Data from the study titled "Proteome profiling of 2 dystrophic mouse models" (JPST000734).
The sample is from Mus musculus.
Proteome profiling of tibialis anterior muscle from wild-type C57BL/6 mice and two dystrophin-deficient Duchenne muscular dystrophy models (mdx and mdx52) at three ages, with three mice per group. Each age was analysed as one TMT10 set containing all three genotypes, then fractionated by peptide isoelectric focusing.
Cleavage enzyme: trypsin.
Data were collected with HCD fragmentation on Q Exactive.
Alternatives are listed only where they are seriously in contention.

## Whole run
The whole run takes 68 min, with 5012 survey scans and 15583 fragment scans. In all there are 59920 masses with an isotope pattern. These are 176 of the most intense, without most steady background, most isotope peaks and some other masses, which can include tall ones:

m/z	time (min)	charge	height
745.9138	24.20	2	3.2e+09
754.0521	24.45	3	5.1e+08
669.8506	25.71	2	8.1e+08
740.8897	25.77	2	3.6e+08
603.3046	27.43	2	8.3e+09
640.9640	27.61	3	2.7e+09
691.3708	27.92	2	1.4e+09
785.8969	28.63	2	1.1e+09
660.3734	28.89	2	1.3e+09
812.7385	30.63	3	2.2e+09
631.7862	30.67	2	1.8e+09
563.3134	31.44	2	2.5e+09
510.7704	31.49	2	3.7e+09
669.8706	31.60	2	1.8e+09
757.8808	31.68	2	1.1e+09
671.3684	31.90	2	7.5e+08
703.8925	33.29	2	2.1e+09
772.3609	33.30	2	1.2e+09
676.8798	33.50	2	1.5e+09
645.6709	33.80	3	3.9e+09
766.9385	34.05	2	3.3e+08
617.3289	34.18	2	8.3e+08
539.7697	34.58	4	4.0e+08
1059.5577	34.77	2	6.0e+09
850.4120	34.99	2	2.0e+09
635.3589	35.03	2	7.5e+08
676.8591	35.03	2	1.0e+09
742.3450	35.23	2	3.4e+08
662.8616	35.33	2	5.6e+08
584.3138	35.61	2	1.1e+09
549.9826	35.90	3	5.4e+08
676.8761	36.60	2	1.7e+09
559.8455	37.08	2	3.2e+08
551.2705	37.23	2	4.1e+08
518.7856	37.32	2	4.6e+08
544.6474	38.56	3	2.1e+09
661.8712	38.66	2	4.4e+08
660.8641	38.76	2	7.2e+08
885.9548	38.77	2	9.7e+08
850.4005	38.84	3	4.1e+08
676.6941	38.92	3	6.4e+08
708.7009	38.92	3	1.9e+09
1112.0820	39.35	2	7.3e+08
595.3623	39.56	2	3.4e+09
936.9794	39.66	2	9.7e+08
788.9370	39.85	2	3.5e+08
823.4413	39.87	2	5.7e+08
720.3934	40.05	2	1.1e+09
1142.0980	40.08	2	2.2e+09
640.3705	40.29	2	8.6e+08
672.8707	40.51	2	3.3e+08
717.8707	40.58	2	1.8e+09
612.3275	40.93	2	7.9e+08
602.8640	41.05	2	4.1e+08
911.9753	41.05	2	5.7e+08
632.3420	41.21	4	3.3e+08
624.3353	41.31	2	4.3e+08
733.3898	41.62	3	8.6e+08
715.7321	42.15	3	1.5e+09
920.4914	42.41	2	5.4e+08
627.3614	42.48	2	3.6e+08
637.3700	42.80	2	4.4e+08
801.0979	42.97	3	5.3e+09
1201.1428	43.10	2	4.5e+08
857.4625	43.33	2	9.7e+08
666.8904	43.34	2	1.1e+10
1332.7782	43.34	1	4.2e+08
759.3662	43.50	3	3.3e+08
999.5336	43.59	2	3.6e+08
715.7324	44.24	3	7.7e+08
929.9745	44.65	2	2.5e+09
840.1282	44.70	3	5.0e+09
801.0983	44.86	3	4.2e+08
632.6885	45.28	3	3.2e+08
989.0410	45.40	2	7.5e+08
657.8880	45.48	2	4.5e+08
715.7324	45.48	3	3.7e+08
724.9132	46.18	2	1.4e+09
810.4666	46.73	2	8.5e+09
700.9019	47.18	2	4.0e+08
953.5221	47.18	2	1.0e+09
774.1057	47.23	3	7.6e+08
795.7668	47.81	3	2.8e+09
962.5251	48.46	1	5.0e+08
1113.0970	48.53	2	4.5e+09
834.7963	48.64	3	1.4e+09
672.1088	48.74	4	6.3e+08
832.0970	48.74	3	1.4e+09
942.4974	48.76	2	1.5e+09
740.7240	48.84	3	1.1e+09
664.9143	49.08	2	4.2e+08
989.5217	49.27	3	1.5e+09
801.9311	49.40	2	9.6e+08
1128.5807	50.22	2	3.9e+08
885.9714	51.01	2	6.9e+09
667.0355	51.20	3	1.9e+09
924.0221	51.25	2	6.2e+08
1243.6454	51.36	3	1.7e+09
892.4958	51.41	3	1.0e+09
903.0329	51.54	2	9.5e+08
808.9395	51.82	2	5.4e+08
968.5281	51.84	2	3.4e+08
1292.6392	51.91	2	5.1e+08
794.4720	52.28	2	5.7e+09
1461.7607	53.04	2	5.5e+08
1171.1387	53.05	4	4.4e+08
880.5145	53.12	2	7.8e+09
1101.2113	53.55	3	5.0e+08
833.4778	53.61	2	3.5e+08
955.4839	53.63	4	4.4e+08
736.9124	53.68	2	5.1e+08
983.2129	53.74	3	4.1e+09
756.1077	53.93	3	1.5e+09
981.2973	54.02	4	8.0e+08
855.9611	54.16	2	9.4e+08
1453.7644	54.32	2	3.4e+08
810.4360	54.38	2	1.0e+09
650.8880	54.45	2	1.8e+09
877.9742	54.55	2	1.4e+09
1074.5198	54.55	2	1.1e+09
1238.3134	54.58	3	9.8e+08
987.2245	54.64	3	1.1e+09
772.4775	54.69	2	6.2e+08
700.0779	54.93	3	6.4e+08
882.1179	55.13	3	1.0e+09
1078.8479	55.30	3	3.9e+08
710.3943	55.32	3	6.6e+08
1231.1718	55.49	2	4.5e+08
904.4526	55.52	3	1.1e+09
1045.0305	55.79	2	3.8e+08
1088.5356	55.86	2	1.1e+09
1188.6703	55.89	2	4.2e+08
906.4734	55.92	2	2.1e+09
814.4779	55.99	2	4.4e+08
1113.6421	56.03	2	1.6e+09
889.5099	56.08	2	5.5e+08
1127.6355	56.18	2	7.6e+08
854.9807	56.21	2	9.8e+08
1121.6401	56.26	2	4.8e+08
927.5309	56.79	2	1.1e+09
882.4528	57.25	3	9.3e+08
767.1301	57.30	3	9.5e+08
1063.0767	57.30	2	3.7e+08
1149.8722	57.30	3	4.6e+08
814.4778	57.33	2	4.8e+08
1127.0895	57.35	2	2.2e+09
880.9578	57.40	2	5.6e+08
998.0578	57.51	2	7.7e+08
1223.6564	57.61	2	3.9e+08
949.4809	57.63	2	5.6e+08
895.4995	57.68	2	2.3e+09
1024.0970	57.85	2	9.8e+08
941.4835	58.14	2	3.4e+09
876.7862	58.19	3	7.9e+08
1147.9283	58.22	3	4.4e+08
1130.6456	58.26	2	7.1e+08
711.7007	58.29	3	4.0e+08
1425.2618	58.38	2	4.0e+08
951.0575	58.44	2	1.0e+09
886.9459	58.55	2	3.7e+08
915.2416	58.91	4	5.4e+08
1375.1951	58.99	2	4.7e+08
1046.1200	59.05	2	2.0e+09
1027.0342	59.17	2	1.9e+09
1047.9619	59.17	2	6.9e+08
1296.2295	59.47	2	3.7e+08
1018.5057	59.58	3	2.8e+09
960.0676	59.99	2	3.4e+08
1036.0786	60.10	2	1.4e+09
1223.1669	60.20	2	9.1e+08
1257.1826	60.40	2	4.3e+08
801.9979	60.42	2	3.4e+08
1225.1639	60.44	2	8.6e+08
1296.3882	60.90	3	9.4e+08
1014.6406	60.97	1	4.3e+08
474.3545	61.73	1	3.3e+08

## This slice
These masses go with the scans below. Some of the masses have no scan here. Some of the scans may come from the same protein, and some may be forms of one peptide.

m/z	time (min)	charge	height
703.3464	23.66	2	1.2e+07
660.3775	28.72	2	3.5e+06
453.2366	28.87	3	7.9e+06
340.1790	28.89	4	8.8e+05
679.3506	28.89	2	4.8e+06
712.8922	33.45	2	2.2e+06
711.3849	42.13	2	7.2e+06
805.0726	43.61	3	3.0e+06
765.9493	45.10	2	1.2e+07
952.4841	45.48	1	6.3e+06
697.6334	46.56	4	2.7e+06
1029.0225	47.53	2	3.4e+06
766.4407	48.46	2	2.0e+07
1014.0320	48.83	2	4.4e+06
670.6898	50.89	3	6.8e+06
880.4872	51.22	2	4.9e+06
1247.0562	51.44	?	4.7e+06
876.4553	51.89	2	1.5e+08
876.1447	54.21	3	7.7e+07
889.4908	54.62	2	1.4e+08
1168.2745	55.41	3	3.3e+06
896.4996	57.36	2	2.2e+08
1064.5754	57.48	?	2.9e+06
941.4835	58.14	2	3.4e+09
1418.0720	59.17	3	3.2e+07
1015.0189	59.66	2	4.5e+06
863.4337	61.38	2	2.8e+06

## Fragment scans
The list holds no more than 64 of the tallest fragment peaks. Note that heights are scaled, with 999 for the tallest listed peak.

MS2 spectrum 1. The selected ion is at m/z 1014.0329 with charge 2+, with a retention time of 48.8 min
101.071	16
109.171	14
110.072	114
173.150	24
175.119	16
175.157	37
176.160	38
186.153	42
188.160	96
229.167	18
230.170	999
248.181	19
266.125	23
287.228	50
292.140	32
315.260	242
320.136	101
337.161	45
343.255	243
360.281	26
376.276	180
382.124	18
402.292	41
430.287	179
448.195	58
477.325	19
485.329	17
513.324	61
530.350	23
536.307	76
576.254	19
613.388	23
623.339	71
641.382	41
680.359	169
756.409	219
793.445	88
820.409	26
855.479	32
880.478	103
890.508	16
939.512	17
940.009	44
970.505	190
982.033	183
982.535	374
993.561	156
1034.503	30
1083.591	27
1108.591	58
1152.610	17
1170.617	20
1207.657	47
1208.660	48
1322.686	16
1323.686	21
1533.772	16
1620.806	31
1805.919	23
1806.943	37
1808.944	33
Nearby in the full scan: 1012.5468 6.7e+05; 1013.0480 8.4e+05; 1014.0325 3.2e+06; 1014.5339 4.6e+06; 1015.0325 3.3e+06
ID: (tmt)-ISM(ox)QDVDLSLGSC(cam)K(tmt) (0.99)
What each peak is: 376.276 y1, 536.307 y2, 623.339 y3, 680.359 y4, 793.445 y5, 880.478 y6, 993.561 y7, 1108.591 y8, 1207.657 y9, 1322.686 y10, 343.255 b1, 430.287 b2, 820.409 b5, 1034.503 b7, 1533.772 y12-CH4SO, 1620.806 y13-CH4SO, 513.324 b3-CH4SO, 641.382 b4-CH4SO, 756.409 b5-CH4SO, 855.479 b6-CH4SO, 970.505 b7-CH4SO, 1083.591 b8-CH4SO, 1170.617 b9-CH4SO, 315.260 a1, 402.292 a2, 982.033 prec-CH4SO(2+), 101.071 imm. Q, 230.170 intact tag, 982.535 prec-CH4SO(2+) M+1, 1208.660 y9 M+1, 1323.686 y10 M+1

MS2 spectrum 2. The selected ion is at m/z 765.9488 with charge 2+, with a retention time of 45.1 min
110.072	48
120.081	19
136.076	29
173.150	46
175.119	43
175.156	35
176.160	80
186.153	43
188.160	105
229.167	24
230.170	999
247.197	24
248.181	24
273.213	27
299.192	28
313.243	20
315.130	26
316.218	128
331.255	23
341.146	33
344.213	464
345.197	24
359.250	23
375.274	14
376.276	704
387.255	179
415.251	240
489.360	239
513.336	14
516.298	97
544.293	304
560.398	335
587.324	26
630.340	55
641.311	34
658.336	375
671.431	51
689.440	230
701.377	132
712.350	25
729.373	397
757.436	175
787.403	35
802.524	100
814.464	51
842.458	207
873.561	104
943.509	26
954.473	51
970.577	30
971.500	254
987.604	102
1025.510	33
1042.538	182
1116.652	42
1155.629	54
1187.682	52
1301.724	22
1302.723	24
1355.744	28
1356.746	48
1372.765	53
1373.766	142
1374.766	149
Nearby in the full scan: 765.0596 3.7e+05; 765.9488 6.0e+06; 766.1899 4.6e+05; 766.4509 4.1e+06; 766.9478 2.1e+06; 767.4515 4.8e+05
ID: (tmt)-NAENAIEALK(tmt) (0.99)
What each peak is: 376.276 y1, 489.360 y2, 560.398 y3, 689.440 y4, 802.524 y5, 873.561 y6, 987.604 y7, 1116.652 y8, 1187.682 y9, 344.213 b1, 415.251 b2, 544.293 b3, 658.336 b4, 729.373 b5, 842.458 b6, 971.500 b7, 1042.538 b8, 1155.629 b9, 359.250 y1-NH3, 671.431 y4-H2O, 970.577 y7-NH3, 641.311 b4-NH3, 712.350 b5-NH3, 954.473 b7-NH3, 1025.510 b8-NH3, 316.218 a1, 387.255 a2, 516.298 a3, 630.340 a4, 701.377 a5, 814.464 a6, 943.509 a7, 757.436 prec-NH3(2+), 315.130 int AEN, 230.170 intact tag

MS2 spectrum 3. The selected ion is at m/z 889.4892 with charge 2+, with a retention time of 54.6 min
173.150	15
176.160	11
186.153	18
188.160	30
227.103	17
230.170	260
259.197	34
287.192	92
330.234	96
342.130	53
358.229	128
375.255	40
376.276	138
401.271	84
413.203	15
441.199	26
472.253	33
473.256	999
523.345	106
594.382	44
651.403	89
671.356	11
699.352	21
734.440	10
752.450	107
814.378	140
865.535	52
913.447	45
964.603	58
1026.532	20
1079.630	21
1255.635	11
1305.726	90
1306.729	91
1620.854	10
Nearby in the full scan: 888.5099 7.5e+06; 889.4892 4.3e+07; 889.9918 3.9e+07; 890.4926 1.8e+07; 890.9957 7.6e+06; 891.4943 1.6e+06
ID: (tmt)-GADPEDVITGAFK(tmt) (0.99)
What each peak is: 376.276 y1, 523.345 y2, 594.382 y3, 651.403 y4, 752.450 y5, 865.535 y6, 964.603 y7, 1079.630 y8, 1305.726 y10, 287.192 b1, 358.229 b2, 473.256 b3, 699.352 b5, 814.378 b6, 913.447 b7, 1026.532 b8, 1255.635 b11, 734.440 y5-H2O, 259.197 a1, 330.234 a2, 671.356 a5, 227.103 int PE, 342.130 int DPE, 441.199 int PEDV, 230.170 intact tag, 1306.729 y10 M+1

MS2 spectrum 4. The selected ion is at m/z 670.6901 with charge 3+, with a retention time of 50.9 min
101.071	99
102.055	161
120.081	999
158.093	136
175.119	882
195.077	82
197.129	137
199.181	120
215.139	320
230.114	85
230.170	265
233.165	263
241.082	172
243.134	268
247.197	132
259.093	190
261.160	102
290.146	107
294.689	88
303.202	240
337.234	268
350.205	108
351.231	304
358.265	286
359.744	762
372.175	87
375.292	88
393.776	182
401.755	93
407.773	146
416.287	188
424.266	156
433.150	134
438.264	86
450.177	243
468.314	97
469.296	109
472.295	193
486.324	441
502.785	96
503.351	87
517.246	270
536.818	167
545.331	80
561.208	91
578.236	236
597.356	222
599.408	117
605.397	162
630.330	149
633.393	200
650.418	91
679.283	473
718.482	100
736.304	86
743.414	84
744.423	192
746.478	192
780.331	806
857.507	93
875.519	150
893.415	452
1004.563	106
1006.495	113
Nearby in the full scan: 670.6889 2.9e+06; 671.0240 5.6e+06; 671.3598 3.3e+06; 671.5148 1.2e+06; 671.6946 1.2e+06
ID: (tmt)-KQFLEELLTTQC(cam)DR (0.60); K(tmt)QFLEELLTTQC(cam)DR (0.40)
What each peak is, assuming the first: 175.119 y1, 290.146 y2, 450.177 y3, 578.236 y4, 679.283 y5, 780.331 y6, 893.415 y7, 1006.495 y8, 358.265 b1, 486.324 b2, 633.393 b3, 746.478 b4, 875.519 b5, 438.264 b5(2+), 1004.563 b6, 502.785 b6(2+), 158.093 y1-NH3, 433.150 y3-NH3, 561.208 y4-NH3, 468.314 b2-H2O, 469.296 b2-NH3, 857.507 b5-H2O, 605.397 a3, 718.482 a4, 197.129 int LT-H2O, 215.139 int LT, 230.114 int TQ, 233.165 int FL-CO, 241.082 int EE-H2O, 243.134 int LE, 259.093 int EE, 261.160 int FL, 372.175 int LEE, 101.071 imm. Q, 102.055 imm. E, 120.081 imm. F, 230.170 intact tag

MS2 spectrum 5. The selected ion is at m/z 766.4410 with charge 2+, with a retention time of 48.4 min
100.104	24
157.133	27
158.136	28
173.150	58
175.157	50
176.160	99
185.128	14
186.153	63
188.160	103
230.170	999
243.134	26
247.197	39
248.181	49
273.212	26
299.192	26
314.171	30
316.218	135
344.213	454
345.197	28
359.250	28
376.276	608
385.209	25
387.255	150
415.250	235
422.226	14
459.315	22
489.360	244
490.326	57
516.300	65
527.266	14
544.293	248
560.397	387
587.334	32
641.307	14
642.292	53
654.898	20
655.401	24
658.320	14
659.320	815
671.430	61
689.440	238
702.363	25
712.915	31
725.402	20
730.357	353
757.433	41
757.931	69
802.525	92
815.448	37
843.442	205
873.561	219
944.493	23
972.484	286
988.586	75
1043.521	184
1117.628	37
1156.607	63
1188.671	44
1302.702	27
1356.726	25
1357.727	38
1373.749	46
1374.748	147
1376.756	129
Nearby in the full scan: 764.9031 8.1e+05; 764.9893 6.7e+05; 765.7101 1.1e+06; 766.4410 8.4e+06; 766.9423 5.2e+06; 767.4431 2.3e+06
Against scan 2, this peptide measures about 0.98 Da heavier. Recurring here: that scan's b2, b3, y1, y2, y3, y4, y5 and y6. Moved by the same mass: that scan's b4 to 659.320, b5 to 730.357, b6 to 843.442, b7 to 972.484, b8 to 1043.521.
ID: (tmt)-NAEN(deam)AIEALK(tmt) (0.99)
What each peak is: 376.276 y1, 489.360 y2, 560.397 y3, 689.440 y4, 802.525 y5, 873.561 y6, 988.586 y7, 1117.628 y8, 1188.671 y9, 344.213 b1, 415.250 b2, 544.293 b3, 659.320 b4, 730.357 b5, 843.442 b6, 972.484 b7, 1043.521 b8, 1156.607 b9, 359.250 y1-NH3, 671.430 y4-H2O, 527.266 b3-NH3, 641.307 b4-H2O, 642.292 b4-NH3, 316.218 a1, 387.255 a2, 516.300 a3, 702.363 a5, 815.448 a6, 944.493 a7, 757.433 prec-H2O(2+), 757.931 prec-NH3(2+), 157.133 int AI-CO, 185.128 int AI, 243.134 int IE, 314.171 int AIE, 385.209 int AIEA, 230.170 intact tag

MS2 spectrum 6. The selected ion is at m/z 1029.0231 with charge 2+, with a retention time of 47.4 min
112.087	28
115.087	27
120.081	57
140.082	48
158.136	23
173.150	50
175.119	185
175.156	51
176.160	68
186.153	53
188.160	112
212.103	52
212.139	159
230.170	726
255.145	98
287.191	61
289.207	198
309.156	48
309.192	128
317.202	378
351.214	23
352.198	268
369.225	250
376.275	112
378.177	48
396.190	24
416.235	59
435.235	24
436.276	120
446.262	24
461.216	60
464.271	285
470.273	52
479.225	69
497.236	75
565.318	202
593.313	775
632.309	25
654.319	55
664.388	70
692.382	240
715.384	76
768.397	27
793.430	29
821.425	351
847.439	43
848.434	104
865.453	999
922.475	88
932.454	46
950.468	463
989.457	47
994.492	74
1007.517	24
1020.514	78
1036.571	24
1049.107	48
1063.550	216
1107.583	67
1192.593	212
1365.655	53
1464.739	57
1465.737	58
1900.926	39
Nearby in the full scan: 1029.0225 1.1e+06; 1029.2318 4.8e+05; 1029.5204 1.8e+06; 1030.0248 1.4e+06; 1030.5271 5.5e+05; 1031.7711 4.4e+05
ID: (tmt)-SFEVEEIEPPNSTPPR (0.99)
What each peak is: 175.119 y1, 369.225 y3, 470.273 y4, 768.397 y7, 865.453 y8, 994.492 y9, 1107.583 y10, 1365.655 y12, 1464.739 y13, 317.202 b1, 464.271 b2, 593.313 b3, 692.382 b4, 821.425 b5, 950.468 b6, 1063.550 b7, 1192.593 b8, 255.145 y2-NH3, 351.214 y3-H2O, 352.198 y3-NH3, 654.319 y6-NH3, 847.439 y8-H2O, 848.434 y8-NH3, 446.262 b2-H2O, 932.454 b6-H2O, 289.207 a1, 436.276 a2, 565.318 a3, 664.388 a4, 793.430 a5, 922.475 a6, 1020.514 prec-NH3(2+), 212.103 int PN, 309.156 int PPN, 396.190 int PPNS, 497.236 int PPNST, 112.087 imm. R-NH3, 120.081 imm. F, 230.170 intact tag, 1465.737 y13 M+1

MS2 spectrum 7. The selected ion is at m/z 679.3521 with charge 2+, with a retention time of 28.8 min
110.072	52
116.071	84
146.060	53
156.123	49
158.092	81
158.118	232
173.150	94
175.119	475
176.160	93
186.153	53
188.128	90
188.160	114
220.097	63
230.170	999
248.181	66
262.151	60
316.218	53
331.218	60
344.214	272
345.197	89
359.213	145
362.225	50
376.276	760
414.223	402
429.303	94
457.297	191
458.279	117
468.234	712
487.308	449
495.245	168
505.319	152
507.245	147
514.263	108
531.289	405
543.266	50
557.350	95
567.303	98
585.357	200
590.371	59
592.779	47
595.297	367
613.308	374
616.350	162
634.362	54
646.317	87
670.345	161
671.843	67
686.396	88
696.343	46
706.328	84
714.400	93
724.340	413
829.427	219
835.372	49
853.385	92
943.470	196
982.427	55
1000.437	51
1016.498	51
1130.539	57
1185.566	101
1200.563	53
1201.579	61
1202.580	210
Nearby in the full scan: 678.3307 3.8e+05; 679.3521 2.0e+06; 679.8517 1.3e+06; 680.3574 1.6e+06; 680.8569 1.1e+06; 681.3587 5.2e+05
ID: (tmt)-EVVEEEK(tmt) + a calcium ion in place of two protons (+37.947 Da) (site open) (0.90)
What each peak is: 376.276 y1, 505.319 y2, 634.362 y3, 359.213 b1, 458.279 b2, 557.350 b3, 724.340 b4, 853.385 b5, 982.427 b6, 487.308 y2-H2O, 616.350 y3-H2O, 706.328 b4-H2O, 835.372 b5-H2O, 331.218 a1, 696.343 a4, 670.345 prec-H2O(2+), 230.170 intact tag

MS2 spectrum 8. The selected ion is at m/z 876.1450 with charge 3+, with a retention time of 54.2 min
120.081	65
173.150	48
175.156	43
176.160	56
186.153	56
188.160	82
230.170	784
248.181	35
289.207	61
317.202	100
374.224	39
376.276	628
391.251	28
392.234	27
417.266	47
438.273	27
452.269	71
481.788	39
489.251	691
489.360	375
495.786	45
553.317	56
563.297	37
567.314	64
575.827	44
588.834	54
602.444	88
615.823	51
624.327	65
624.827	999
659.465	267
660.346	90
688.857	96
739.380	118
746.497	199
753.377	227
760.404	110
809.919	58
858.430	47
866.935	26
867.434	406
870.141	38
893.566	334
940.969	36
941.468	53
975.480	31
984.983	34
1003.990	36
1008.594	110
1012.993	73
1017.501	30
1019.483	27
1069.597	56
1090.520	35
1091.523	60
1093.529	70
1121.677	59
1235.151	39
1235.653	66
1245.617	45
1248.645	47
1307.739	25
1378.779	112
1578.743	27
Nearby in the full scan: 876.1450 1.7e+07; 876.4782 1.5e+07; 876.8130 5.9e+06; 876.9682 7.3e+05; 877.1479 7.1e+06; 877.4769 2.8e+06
ID: (tmt)-SGDGK(tmt)SE(me)DAGELDFSGLLK(tmt) (0.85); something unlisted (0.15)
What each peak is: 376.276 y1, 489.360 y2, 602.444 y3, 659.465 y4, 746.497 y5, 893.566 y6, 1008.594 y7, 1121.677 y8, 1307.739 y10, 1378.779 y11, 1069.597 y16(2+), 317.202 b1, 374.224 b2, 489.251 b3, 452.269 b5(2+), 495.786 b6(2+), 567.314 b7(2+), 1248.645 b8, 624.827 b8(2+), 660.346 b9(2+), 688.857 b10(2+), 753.377 b11(2+), 809.919 b12(2+), 867.434 b13(2+), 940.969 b14(2+), 1012.993 b16(2+), 615.823 b8-H2O(2+), 858.430 b13-H2O(2+), 975.480 b15-H2O(2+), 1003.990 b16-H2O(2+), 289.207 a1, 870.141 prec-H2O(3+), 120.081 imm. F, 230.170 intact tag, 941.468 b14(2+) M+1

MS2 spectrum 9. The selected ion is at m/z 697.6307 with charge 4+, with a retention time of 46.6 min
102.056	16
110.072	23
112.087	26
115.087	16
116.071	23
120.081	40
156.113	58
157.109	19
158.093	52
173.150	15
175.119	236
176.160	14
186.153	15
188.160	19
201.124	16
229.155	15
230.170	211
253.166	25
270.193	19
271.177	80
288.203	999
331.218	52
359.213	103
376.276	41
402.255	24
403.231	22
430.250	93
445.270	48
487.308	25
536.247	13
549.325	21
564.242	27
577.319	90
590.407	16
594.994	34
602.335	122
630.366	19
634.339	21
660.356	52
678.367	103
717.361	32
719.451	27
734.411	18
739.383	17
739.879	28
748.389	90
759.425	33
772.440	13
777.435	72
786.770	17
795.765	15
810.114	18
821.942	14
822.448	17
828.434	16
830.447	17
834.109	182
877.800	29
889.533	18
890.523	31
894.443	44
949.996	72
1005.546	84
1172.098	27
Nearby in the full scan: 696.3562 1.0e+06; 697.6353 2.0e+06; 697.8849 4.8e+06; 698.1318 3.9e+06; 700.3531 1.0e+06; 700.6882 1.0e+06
ID: no reliable match

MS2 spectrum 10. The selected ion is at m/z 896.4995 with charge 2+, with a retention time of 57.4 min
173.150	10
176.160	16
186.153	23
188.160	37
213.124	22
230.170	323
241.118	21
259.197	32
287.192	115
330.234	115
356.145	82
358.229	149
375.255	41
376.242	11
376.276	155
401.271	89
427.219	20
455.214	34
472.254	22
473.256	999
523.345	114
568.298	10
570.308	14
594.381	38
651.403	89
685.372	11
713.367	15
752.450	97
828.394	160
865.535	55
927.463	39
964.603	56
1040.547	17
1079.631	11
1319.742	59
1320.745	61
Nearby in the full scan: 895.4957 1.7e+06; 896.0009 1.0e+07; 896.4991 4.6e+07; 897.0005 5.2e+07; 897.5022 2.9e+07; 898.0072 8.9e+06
Against scan 3, the neutral mass is about 14.02 Da heavier. Recurring here: that scan's y1, y2, y3, y4, y5, y6, y7 and y8. Moved by the same mass: scan 3's b5 to 713.367, b6 to 828.394, b7 to 927.463, b8 to 1040.547, y10 to 1319.742.
ID: (tmt)-GADPE(me)DVITGAFK(tmt) (0.90)
What each peak is: 376.276 y1, 523.345 y2, 594.381 y3, 651.403 y4, 752.450 y5, 865.535 y6, 964.603 y7, 1079.631 y8, 1319.742 y10, 287.192 b1, 358.229 b2, 473.256 b3, 570.308 b4, 713.367 b5, 828.394 b6, 927.463 b7, 1040.547 b8, 259.197 a1, 330.234 a2, 685.372 a5, 213.124 int PE(me)-CO, 241.118 int PE(me), 356.145 int DPE(me), 455.214 int PE(me)DV, 568.298 int PE(me)DVI, 230.170 intact tag, 1320.745 y10 M+1

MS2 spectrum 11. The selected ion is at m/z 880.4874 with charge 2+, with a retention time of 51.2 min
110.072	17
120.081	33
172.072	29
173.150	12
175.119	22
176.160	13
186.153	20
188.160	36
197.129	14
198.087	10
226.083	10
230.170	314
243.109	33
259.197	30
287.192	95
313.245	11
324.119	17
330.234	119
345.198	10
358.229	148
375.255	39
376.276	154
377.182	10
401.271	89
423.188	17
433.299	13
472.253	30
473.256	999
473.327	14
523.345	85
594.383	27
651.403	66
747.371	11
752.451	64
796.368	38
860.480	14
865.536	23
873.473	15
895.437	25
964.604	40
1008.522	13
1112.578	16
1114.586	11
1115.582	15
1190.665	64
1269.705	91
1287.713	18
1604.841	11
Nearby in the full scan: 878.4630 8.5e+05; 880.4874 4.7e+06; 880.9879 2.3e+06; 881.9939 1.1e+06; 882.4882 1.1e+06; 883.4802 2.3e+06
Compared with scan 3, this peptide measures about 18.00 Da lighter. The peaks in common include that scan's b3, y1, y2, y3, y4, y5, y6 and y7. Shifted by that mass: that scan's b6 to 796.368, b7 to 895.437, b8 to 1008.522, y10 to 1287.713.
ID: (tmt)-GADPED(-h2o)VITGAFK(tmt) (0.75); (tmt)-GADPE(-h2o)DVITGAFK(tmt) (0.15)
What each peak is, assuming the first: 376.276 y1, 523.345 y2, 594.383 y3, 651.403 y4, 752.451 y5, 865.536 y6, 964.604 y7, 1190.665 y9, 1287.713 y10, 287.192 b1, 358.229 b2, 473.256 b3, 796.368 b6, 895.437 b7, 1008.522 b8, 1269.705 y10-H2O, 259.197 a1, 330.234 a2, 324.119 int PED(-h2o), 377.182 int TGAF, 423.188 int PED(-h2o)V, 120.081 imm. F, 230.170 intact tag

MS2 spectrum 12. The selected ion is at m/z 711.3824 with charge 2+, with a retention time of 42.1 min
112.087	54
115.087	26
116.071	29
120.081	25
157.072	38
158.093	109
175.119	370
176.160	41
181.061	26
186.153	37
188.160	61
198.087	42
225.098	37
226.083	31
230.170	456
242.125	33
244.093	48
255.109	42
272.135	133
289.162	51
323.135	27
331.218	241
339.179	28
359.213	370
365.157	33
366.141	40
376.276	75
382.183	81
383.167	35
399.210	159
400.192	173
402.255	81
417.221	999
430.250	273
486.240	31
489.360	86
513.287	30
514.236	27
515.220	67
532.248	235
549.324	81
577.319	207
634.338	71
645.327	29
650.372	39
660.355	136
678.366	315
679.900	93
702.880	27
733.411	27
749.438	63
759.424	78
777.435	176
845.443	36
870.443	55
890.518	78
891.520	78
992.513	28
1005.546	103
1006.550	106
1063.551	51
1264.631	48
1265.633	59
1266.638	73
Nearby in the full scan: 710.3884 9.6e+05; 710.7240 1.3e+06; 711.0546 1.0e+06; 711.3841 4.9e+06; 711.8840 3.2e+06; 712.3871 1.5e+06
ID: (tmt)-EAFTVIDQNR (0.99)
What each peak is: 175.119 y1, 289.162 y2, 417.221 y3, 532.248 y4, 645.327 y5, 845.443 y7, 992.513 y8, 1063.551 y9, 359.213 b1, 430.250 b2, 577.319 b3, 678.366 b4, 777.435 b5, 890.518 b6, 1005.546 b7, 158.093 y1-NH3, 272.135 y2-NH3, 399.210 y3-H2O, 400.192 y3-NH3, 514.236 y4-H2O, 515.220 y4-NH3, 660.355 b4-H2O, 759.424 b5-H2O, 331.218 a1, 402.255 a2, 549.324 a3, 650.372 a4, 749.438 a5, 244.093 int DQ, 112.087 imm. R-NH3, 120.081 imm. F, 230.170 intact tag, 891.520 b6 M+1, 1006.550 b7 M+1

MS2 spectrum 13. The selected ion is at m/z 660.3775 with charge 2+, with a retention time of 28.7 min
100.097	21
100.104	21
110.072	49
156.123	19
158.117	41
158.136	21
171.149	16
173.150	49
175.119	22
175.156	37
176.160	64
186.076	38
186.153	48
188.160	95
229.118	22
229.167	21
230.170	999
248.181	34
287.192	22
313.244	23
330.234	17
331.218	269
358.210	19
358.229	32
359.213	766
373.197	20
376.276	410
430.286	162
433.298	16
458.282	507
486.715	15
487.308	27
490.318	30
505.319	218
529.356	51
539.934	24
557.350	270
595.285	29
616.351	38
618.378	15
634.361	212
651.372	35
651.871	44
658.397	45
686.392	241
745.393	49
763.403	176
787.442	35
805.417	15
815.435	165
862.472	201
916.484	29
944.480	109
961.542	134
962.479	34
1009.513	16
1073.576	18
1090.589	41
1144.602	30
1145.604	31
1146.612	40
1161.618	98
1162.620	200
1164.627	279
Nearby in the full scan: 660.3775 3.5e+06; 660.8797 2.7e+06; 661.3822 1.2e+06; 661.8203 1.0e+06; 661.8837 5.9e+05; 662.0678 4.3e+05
Against scan 7, the neutral mass is about 37.95 Da lighter. The peaks in common include scan 7's b1, b2, b3, y1, y2 and y3. Moved by the same mass: scan 7's b4 to 686.392, b5 to 815.435, b6 to 944.480.
ID: (tmt)-EVVEEEK(tmt) (0.99)
What each peak is: 376.276 y1, 505.319 y2, 634.361 y3, 763.403 y4, 862.472 y5, 961.542 y6, 359.213 b1, 458.282 b2, 557.350 b3, 686.392 b4, 815.435 b5, 944.480 b6, 487.308 y2-H2O, 616.351 y3-H2O, 745.393 y4-H2O, 373.197 y4-H2O(2+), 331.218 a1, 430.286 a2, 529.356 a3, 658.397 a4, 787.442 a5, 916.484 a6, 651.372 prec-H2O(2+), 229.118 int VE, 230.170 intact tag, 651.871 prec-H2O(2+) M+1

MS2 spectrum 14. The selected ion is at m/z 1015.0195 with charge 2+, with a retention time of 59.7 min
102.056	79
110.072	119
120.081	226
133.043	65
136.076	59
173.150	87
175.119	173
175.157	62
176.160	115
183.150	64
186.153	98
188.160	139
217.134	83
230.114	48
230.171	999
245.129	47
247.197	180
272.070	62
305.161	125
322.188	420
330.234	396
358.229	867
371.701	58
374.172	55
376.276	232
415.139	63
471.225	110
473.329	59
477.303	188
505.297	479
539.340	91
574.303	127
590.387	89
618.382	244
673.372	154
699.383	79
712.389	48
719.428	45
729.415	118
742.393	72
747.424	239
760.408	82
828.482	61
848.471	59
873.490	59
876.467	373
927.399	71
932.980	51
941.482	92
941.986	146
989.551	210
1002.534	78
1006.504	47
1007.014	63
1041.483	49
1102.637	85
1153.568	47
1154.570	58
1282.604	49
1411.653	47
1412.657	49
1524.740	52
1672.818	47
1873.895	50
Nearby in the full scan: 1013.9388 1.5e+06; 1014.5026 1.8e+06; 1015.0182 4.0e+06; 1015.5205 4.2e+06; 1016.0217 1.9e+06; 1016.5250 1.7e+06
ID: (tmt)-QFLEELLTTQC(cam)DRF (0.99)
What each peak is: 322.188 y2, 927.399 y7, 1153.568 y9, 1282.604 y10, 1411.653 y11, 1524.740 y12, 358.229 b1, 505.297 b2, 618.382 b3, 747.424 b4, 876.467 b5, 989.551 b6, 1102.637 b7, 305.161 y2-NH3, 729.415 b4-H2O, 330.234 a1, 477.303 a2, 590.387 a3, 719.428 a4, 848.471 a5, 1006.504 prec-NH3(2+), 230.114 int TQ, 102.056 imm. E, 120.081 imm. F, 133.043 imm. C(cam), 230.171 intact tag, 1007.014 prec-NH3(2+) M+1, 1154.570 y9 M+1, 1412.657 y11 M+1

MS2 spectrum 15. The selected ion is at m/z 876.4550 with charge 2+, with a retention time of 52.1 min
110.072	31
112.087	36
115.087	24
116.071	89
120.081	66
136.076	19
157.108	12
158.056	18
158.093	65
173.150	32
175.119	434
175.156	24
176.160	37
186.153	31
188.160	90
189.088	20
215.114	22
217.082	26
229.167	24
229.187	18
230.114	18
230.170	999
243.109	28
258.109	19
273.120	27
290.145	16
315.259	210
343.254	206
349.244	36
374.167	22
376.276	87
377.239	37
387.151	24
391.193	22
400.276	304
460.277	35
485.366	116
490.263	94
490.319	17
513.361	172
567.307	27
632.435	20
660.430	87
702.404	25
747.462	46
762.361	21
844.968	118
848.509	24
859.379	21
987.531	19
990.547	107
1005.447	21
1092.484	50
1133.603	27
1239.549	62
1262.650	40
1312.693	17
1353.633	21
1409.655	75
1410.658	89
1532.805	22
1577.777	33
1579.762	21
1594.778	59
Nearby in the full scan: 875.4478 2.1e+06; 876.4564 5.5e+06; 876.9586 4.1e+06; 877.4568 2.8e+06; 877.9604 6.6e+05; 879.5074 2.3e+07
ID: (tmt)-IGIFSENE(me)EVTDR (0.90)
What each peak is: 175.119 y1, 290.145 y2, 391.193 y3, 490.263 y4, 762.361 y6, 1005.447 y8, 1092.484 y9, 1239.549 y10, 1409.655 y12, 343.254 b1, 400.276 b2, 513.361 b3, 660.430 b4, 747.462 b5, 990.547 b7, 1133.603 b8, 1262.650 b9, 1577.777 b12, 157.108 y1-H2O, 158.093 y1-NH3, 273.120 y2-NH3, 374.167 y3-NH3, 859.379 y7-NH3, 315.259 a1, 485.366 a3, 632.435 a4, 189.088 int SE-CO, 217.082 int SE, 230.114 int NE(me)-CO, 258.109 int NE(me), 387.151 int ENE(me), 112.087 imm. R-NH3, 120.081 imm. F, 230.170 intact tag, 1410.658 y12 M+1

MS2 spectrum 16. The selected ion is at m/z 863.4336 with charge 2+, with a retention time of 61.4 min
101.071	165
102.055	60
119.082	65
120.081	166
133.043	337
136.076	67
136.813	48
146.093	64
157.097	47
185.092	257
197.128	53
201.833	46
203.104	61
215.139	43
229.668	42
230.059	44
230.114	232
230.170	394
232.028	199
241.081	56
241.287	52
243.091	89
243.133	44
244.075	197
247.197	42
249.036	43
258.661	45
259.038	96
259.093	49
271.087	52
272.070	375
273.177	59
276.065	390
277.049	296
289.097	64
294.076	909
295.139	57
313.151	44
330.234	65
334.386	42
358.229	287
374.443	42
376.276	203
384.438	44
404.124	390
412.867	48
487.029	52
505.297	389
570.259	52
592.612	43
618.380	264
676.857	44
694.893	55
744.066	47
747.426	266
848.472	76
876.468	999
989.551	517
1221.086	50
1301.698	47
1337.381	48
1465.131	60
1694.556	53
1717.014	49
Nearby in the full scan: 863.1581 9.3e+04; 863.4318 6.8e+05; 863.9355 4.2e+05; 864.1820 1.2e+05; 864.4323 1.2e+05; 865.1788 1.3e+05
Against scan 14, this peptide measures about 303.17 Da lighter. Shared peaks include scan 14's b1, b2, b3, b4, b5 and b6.
ID: (tmt)-QFLEELLTTQC(cam)D (0.99)
What each peak is: 294.076 y2, 358.229 b1, 505.297 b2, 618.380 b3, 747.426 b4, 876.468 b5, 989.551 b6, 276.065 y2-H2O, 404.124 y3-H2O, 330.234 a1, 848.472 a5, 185.092 int TT-H2O, 197.128 int LT-H2O, 203.104 int TT, 215.139 int LT, 230.114 int TQ, 241.081 int EE-H2O, 243.133 int LE, 259.093 int EE, 289.097 int QC(cam), 101.071 imm. Q, 102.055 imm. E, 120.081 imm. F, 133.043 imm. C(cam), 230.170 intact tag

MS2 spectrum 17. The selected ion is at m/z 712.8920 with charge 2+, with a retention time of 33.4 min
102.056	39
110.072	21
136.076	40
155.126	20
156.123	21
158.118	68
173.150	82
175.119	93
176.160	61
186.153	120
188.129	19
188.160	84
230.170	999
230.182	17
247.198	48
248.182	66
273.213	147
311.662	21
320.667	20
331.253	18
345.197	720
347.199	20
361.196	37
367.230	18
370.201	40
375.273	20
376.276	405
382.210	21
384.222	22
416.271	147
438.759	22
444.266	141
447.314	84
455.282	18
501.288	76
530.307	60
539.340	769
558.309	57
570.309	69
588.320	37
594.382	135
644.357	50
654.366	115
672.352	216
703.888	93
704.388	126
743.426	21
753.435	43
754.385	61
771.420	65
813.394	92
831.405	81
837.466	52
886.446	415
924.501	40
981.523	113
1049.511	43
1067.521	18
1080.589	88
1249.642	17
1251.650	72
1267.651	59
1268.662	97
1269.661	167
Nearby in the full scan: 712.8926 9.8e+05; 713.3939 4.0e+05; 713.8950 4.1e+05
ID: (tmt)-DVGGNVDYK(tmt) (0.99)
What each peak is: 376.276 y1, 539.340 y2, 654.366 y3, 753.435 y4, 924.501 y6, 981.523 y7, 1080.589 y8, 345.197 b1, 444.266 b2, 501.288 b3, 558.309 b4, 672.352 b5, 771.420 b6, 886.446 b7, 1049.511 b8, 416.271 a2, 644.357 a5, 743.426 a6, 703.888 prec-H2O(2+), 136.076 imm. Y, 230.170 intact tag, 704.388 prec-H2O(2+) M+1

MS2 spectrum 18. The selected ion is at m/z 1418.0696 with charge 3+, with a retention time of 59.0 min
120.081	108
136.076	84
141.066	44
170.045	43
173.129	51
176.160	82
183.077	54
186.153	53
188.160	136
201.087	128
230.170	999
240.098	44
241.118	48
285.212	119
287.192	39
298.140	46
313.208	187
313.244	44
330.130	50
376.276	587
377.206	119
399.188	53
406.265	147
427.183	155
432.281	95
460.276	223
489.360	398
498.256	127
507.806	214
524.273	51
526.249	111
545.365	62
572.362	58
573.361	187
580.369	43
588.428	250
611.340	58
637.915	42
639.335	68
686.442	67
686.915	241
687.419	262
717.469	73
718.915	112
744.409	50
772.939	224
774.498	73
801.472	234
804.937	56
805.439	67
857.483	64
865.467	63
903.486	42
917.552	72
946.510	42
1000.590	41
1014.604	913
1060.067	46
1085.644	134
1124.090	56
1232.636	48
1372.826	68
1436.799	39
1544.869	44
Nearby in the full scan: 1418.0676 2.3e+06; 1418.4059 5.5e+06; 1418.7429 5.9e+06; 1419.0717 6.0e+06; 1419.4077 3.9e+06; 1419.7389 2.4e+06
ID: (tmt)-M(ox)FIIDK(tmt)VDGDVC(cam)SLNEFSITGSTYAPE(me)GEVLK(tmt) (0.40); something unlisted (0.60)
What each peak is: 376.276 y1, 489.360 y2, 588.428 y3, 717.469 y4, 774.498 y5, 917.552 y6, 1014.604 y7, 507.806 y7(2+), 1085.644 y8, 377.206 b1, 524.273 b2, 865.467 b5, 718.915 b8(2+), 804.937 b10(2+), 460.276 b2-CH4SO, 573.361 b3-CH4SO, 686.442 b4-CH4SO, 801.472 b5-CH4SO, 1372.826 b8-CH4SO, 1544.869 b10-CH4SO, 298.140 int PE(me)G, 330.130 int E(me)GE, 427.183 int PE(me)GE, 526.249 int PE(me)GEV, 572.362 int DK(tmt)V, 639.335 int PE(me)GEVL, 120.081 imm. F, 136.076 imm. Y, 230.170 intact tag, 805.439 b10(2+) M+1

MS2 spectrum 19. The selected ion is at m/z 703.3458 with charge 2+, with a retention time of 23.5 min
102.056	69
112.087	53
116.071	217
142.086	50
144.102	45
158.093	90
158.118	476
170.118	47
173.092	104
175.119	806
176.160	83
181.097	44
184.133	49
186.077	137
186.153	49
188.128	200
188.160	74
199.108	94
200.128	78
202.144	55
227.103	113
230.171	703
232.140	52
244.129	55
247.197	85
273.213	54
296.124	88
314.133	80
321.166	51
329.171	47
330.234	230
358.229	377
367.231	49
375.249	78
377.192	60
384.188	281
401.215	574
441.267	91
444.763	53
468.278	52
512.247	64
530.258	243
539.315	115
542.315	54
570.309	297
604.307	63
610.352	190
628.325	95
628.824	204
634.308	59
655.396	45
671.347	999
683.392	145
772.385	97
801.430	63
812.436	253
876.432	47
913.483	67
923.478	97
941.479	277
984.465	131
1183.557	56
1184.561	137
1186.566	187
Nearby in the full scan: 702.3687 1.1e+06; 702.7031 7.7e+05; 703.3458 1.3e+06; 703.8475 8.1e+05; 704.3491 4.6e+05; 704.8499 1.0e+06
ID: (tmt)-QM(ox)EIEEPER (0.99)
What each peak is: 175.119 y1, 401.215 y3, 530.258 y4, 772.385 y6, 358.229 b1, 634.308 b3, 876.432 b5, 158.093 y1-NH3, 384.188 y3-NH3, 512.247 y4-H2O, 984.465 y8-CH4SO, 441.267 b2-CH4SO, 570.309 b3-CH4SO, 683.392 b4-CH4SO, 812.436 b5-CH4SO, 941.479 b6-CH4SO, 330.234 a1, 671.347 prec-CH4SO(2+), 102.056 imm. E, 112.087 imm. R-NH3, 230.171 intact tag

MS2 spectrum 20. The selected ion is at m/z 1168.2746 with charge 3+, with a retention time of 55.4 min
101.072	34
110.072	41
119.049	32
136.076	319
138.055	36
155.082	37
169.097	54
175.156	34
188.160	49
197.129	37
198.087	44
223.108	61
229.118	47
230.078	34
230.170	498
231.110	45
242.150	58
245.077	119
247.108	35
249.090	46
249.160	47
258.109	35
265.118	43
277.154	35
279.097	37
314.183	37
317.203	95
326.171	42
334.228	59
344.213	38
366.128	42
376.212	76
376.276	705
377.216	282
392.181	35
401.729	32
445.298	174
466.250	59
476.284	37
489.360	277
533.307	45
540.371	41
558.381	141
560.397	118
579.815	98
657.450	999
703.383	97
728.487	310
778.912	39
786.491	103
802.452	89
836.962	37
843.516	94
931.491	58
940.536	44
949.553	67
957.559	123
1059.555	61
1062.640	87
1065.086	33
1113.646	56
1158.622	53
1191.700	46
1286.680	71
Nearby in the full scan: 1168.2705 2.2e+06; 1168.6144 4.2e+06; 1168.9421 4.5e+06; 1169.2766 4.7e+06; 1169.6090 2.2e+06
ID: SK(tmt)IVEYLQSYDEITAM(ox)TGDGVNDAPALK(tmt) (0.90)
What each peak is: 376.276 y1, 489.360 y2, 560.397 y3, 728.487 y5, 843.516 y6, 957.559 y7, 1113.646 y9, 445.298 b2, 558.381 b3, 657.450 b4, 786.491 b5, 949.553 b6, 1062.640 b7, 940.536 y7-NH3, 540.371 b3-H2O, 169.097 int AP, 229.118 int VE, 230.078 int ND, 242.150 int LQ, 245.077 int DE, 249.090 int M(ox)T, 249.160 int YL-CO, 277.154 int YL, 279.097 int YD, 366.128 int SYD, 392.181 int VEY, 101.072 imm. Q, 136.076 imm. Y, 230.170 intact tag

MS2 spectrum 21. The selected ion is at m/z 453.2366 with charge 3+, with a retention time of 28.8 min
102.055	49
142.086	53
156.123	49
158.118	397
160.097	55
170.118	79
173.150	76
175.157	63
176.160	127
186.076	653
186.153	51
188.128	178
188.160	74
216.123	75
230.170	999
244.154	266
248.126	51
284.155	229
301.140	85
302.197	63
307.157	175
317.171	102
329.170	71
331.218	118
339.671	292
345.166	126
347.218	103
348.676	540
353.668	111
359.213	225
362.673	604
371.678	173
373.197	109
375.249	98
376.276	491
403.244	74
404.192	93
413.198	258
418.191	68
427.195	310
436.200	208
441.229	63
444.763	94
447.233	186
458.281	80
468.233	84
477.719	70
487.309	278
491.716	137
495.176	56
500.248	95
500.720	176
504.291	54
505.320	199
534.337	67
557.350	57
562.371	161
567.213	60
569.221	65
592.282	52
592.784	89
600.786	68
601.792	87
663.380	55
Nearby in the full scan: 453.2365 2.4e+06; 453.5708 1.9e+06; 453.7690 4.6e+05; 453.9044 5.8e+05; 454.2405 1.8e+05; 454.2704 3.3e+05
Same neutral mass as scan 7, in a different charge state and at about the same time. Recurring here: scan 7's b1, b2, b3, y1 and y2.
ID: (tmt)-EVVEEEK(tmt) and a calcium ion in place of two protons (+37.947 Da), position not fixed by the fragments (0.90)
What each peak is: 376.276 y1, 505.320 y2, 500.248 y6(2+), 359.213 b1, 458.281 b2, 557.350 b3, 487.309 y2-H2O, 244.154 y2-H2O(2+), 331.218 a1, 447.233 prec-H2O(3+), 102.055 imm. E, 230.170 intact tag

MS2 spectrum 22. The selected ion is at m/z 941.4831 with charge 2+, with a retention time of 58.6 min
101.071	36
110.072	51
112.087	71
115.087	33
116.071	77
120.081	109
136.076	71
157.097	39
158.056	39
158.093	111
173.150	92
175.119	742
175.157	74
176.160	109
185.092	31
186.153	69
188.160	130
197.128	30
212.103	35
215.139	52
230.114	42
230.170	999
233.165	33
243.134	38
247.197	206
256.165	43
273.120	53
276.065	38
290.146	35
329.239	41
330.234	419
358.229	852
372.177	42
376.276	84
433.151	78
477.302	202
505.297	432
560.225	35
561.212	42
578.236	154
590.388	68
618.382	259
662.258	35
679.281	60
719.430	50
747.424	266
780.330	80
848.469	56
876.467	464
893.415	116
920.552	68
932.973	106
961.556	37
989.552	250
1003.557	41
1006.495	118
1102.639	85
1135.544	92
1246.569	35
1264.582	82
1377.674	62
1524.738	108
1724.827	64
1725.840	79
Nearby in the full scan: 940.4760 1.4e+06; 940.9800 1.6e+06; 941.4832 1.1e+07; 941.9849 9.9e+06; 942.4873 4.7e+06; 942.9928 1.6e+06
Compared with scan 14, the neutral mass is about 147.07 Da lighter. Shared peaks include that scan's b1, b2, b3, b4, b5, b6 and b7. Shifted by that mass: scan 14's y2 to 175.119 (y1 here), y7 to 780.330 (y6 here), y9 to 1006.495 (y8 here), y10 to 1135.544 (y9 here), y11 to 1264.582 (y10 here).
ID: (tmt)-QFLEELLTTQC(cam)DR (0.99)
What each peak is: 175.119 y1, 290.146 y2, 578.236 y4, 679.281 y5, 780.330 y6, 893.415 y7, 1006.495 y8, 1135.544 y9, 1264.582 y10, 1377.674 y11, 1524.738 y12, 358.229 b1, 505.297 b2, 618.382 b3, 747.424 b4, 876.467 b5, 989.552 b6, 1102.639 b7, 158.093 y1-NH3, 273.120 y2-NH3, 433.151 y3-NH3, 560.225 y4-H2O, 561.212 y4-NH3, 662.258 y5-NH3, 1246.569 y10-H2O, 330.234 a1, 477.302 a2, 590.388 a3, 719.430 a4, 848.469 a5, 961.556 a6, 932.973 prec-NH3(2+), 197.128 int LT-H2O, 212.103 int TQ-H2O, 215.139 int LT, 230.114 int TQ, 243.134 int LE, 276.065 int C(cam)D, 372.177 int LEE, 101.071 imm. Q, 112.087 imm. R-NH3, 120.081 imm. F, 230.170 intact tag

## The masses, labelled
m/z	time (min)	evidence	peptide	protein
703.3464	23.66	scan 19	(tmt)-QM(ox)EIEEPER	Scn4a
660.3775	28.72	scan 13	(tmt)-EVVEEEK(tmt)	Mybpc2
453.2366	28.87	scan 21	(tmt)-EVVEEEK(tmt) plus a calcium ion in place of two protons (+37.947 Da), site not determined	Mybpc2
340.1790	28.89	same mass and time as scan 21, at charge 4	(tmt)-EVVEEEK(tmt) with a calcium ion in place of two protons (+37.947 Da) (unlocalised)	Mybpc2
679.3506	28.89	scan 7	(tmt)-EVVEEEK(tmt) with a calcium ion in place of two protons (+37.947 Da) (unlocalised)	Mybpc2
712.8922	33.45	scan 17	(tmt)-DVGGNVDYK(tmt)	Myl11
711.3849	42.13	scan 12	(tmt)-EAFTVIDQNR	Myl11
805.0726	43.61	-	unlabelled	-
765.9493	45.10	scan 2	(tmt)-NAENAIEALK(tmt)	Atp2a1 (or a close relative)
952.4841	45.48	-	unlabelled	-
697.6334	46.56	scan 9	unlabelled	-
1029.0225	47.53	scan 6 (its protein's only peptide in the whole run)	(tmt)-SFEVEEIEPPNSTPPR	Septin9 (rests on one peptide)
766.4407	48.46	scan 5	(tmt)-NAEN(deam)AIEALK(tmt)	Atp2a1 (or a close relative)
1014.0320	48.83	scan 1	(tmt)-ISM(ox)QDVDLSLGSC(cam)K(tmt)	Ahnak
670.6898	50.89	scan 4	(tmt)-KQFLEELLTTQC(cam)DR (site uncertain)	Myl11
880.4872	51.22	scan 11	(tmt)-GADPED(-h2o)VITGAFK(tmt) (site uncertain)	Myl11
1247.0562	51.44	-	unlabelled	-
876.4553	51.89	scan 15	(tmt)-IGIFSENE(me)EVTDR	Atp2a1
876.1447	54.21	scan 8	(tmt)-SGDGK(tmt)SE(me)DAGELDFSGLLK(tmt)	Mybpc2
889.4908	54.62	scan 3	(tmt)-GADPEDVITGAFK(tmt)	Myl11
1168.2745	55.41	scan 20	SK(tmt)IVEYLQSYDEITAM(ox)TGDGVNDAPALK(tmt)	Atp2a1
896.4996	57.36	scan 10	(tmt)-GADPE(me)DVITGAFK(tmt)	Myl11
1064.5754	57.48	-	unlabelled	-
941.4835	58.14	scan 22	(tmt)-QFLEELLTTQC(cam)DR	Myl11
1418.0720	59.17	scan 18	(tmt)-M(ox)FIIDK(tmt)VDGDVC(cam)SLNEFSITGSTYAPE(me)GEVLK(tmt) (only a guess)	Atp2a1, if the peptide is right
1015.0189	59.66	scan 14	(tmt)-QFLEELLTTQC(cam)DRF	Myl11
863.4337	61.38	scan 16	(tmt)-QFLEELLTTQC(cam)D	Myl11

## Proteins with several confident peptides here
- Scans 2, 5, 15 and 20: 3 peptides of Sarcoplasmic/endoplasmic reticulum calcium ATPase 1 (Atp2a1, Q8R429). These scans cover residues 111-120, 639-651 and 685-712 of its 994 residues. 1 of the peptides could also come from a close relative. Scan 18 may belong here too.
- Scans 3, 4, 10, 11, 12, 14, 16, 17 and 22: 7 peptides of Myosin regulatory light chain 11 (Myl11, P97457). These scans cover residues 32-41, 93-105, 117-131 and 146-154 of its 169 residues.
- Scans 7, 8, 13 and 21: 2 peptides of Myosin-binding protein C, fast-type (Mybpc2, Q5XKE0). These scans cover residues 167-185 and 188-194 of its 1136 residues.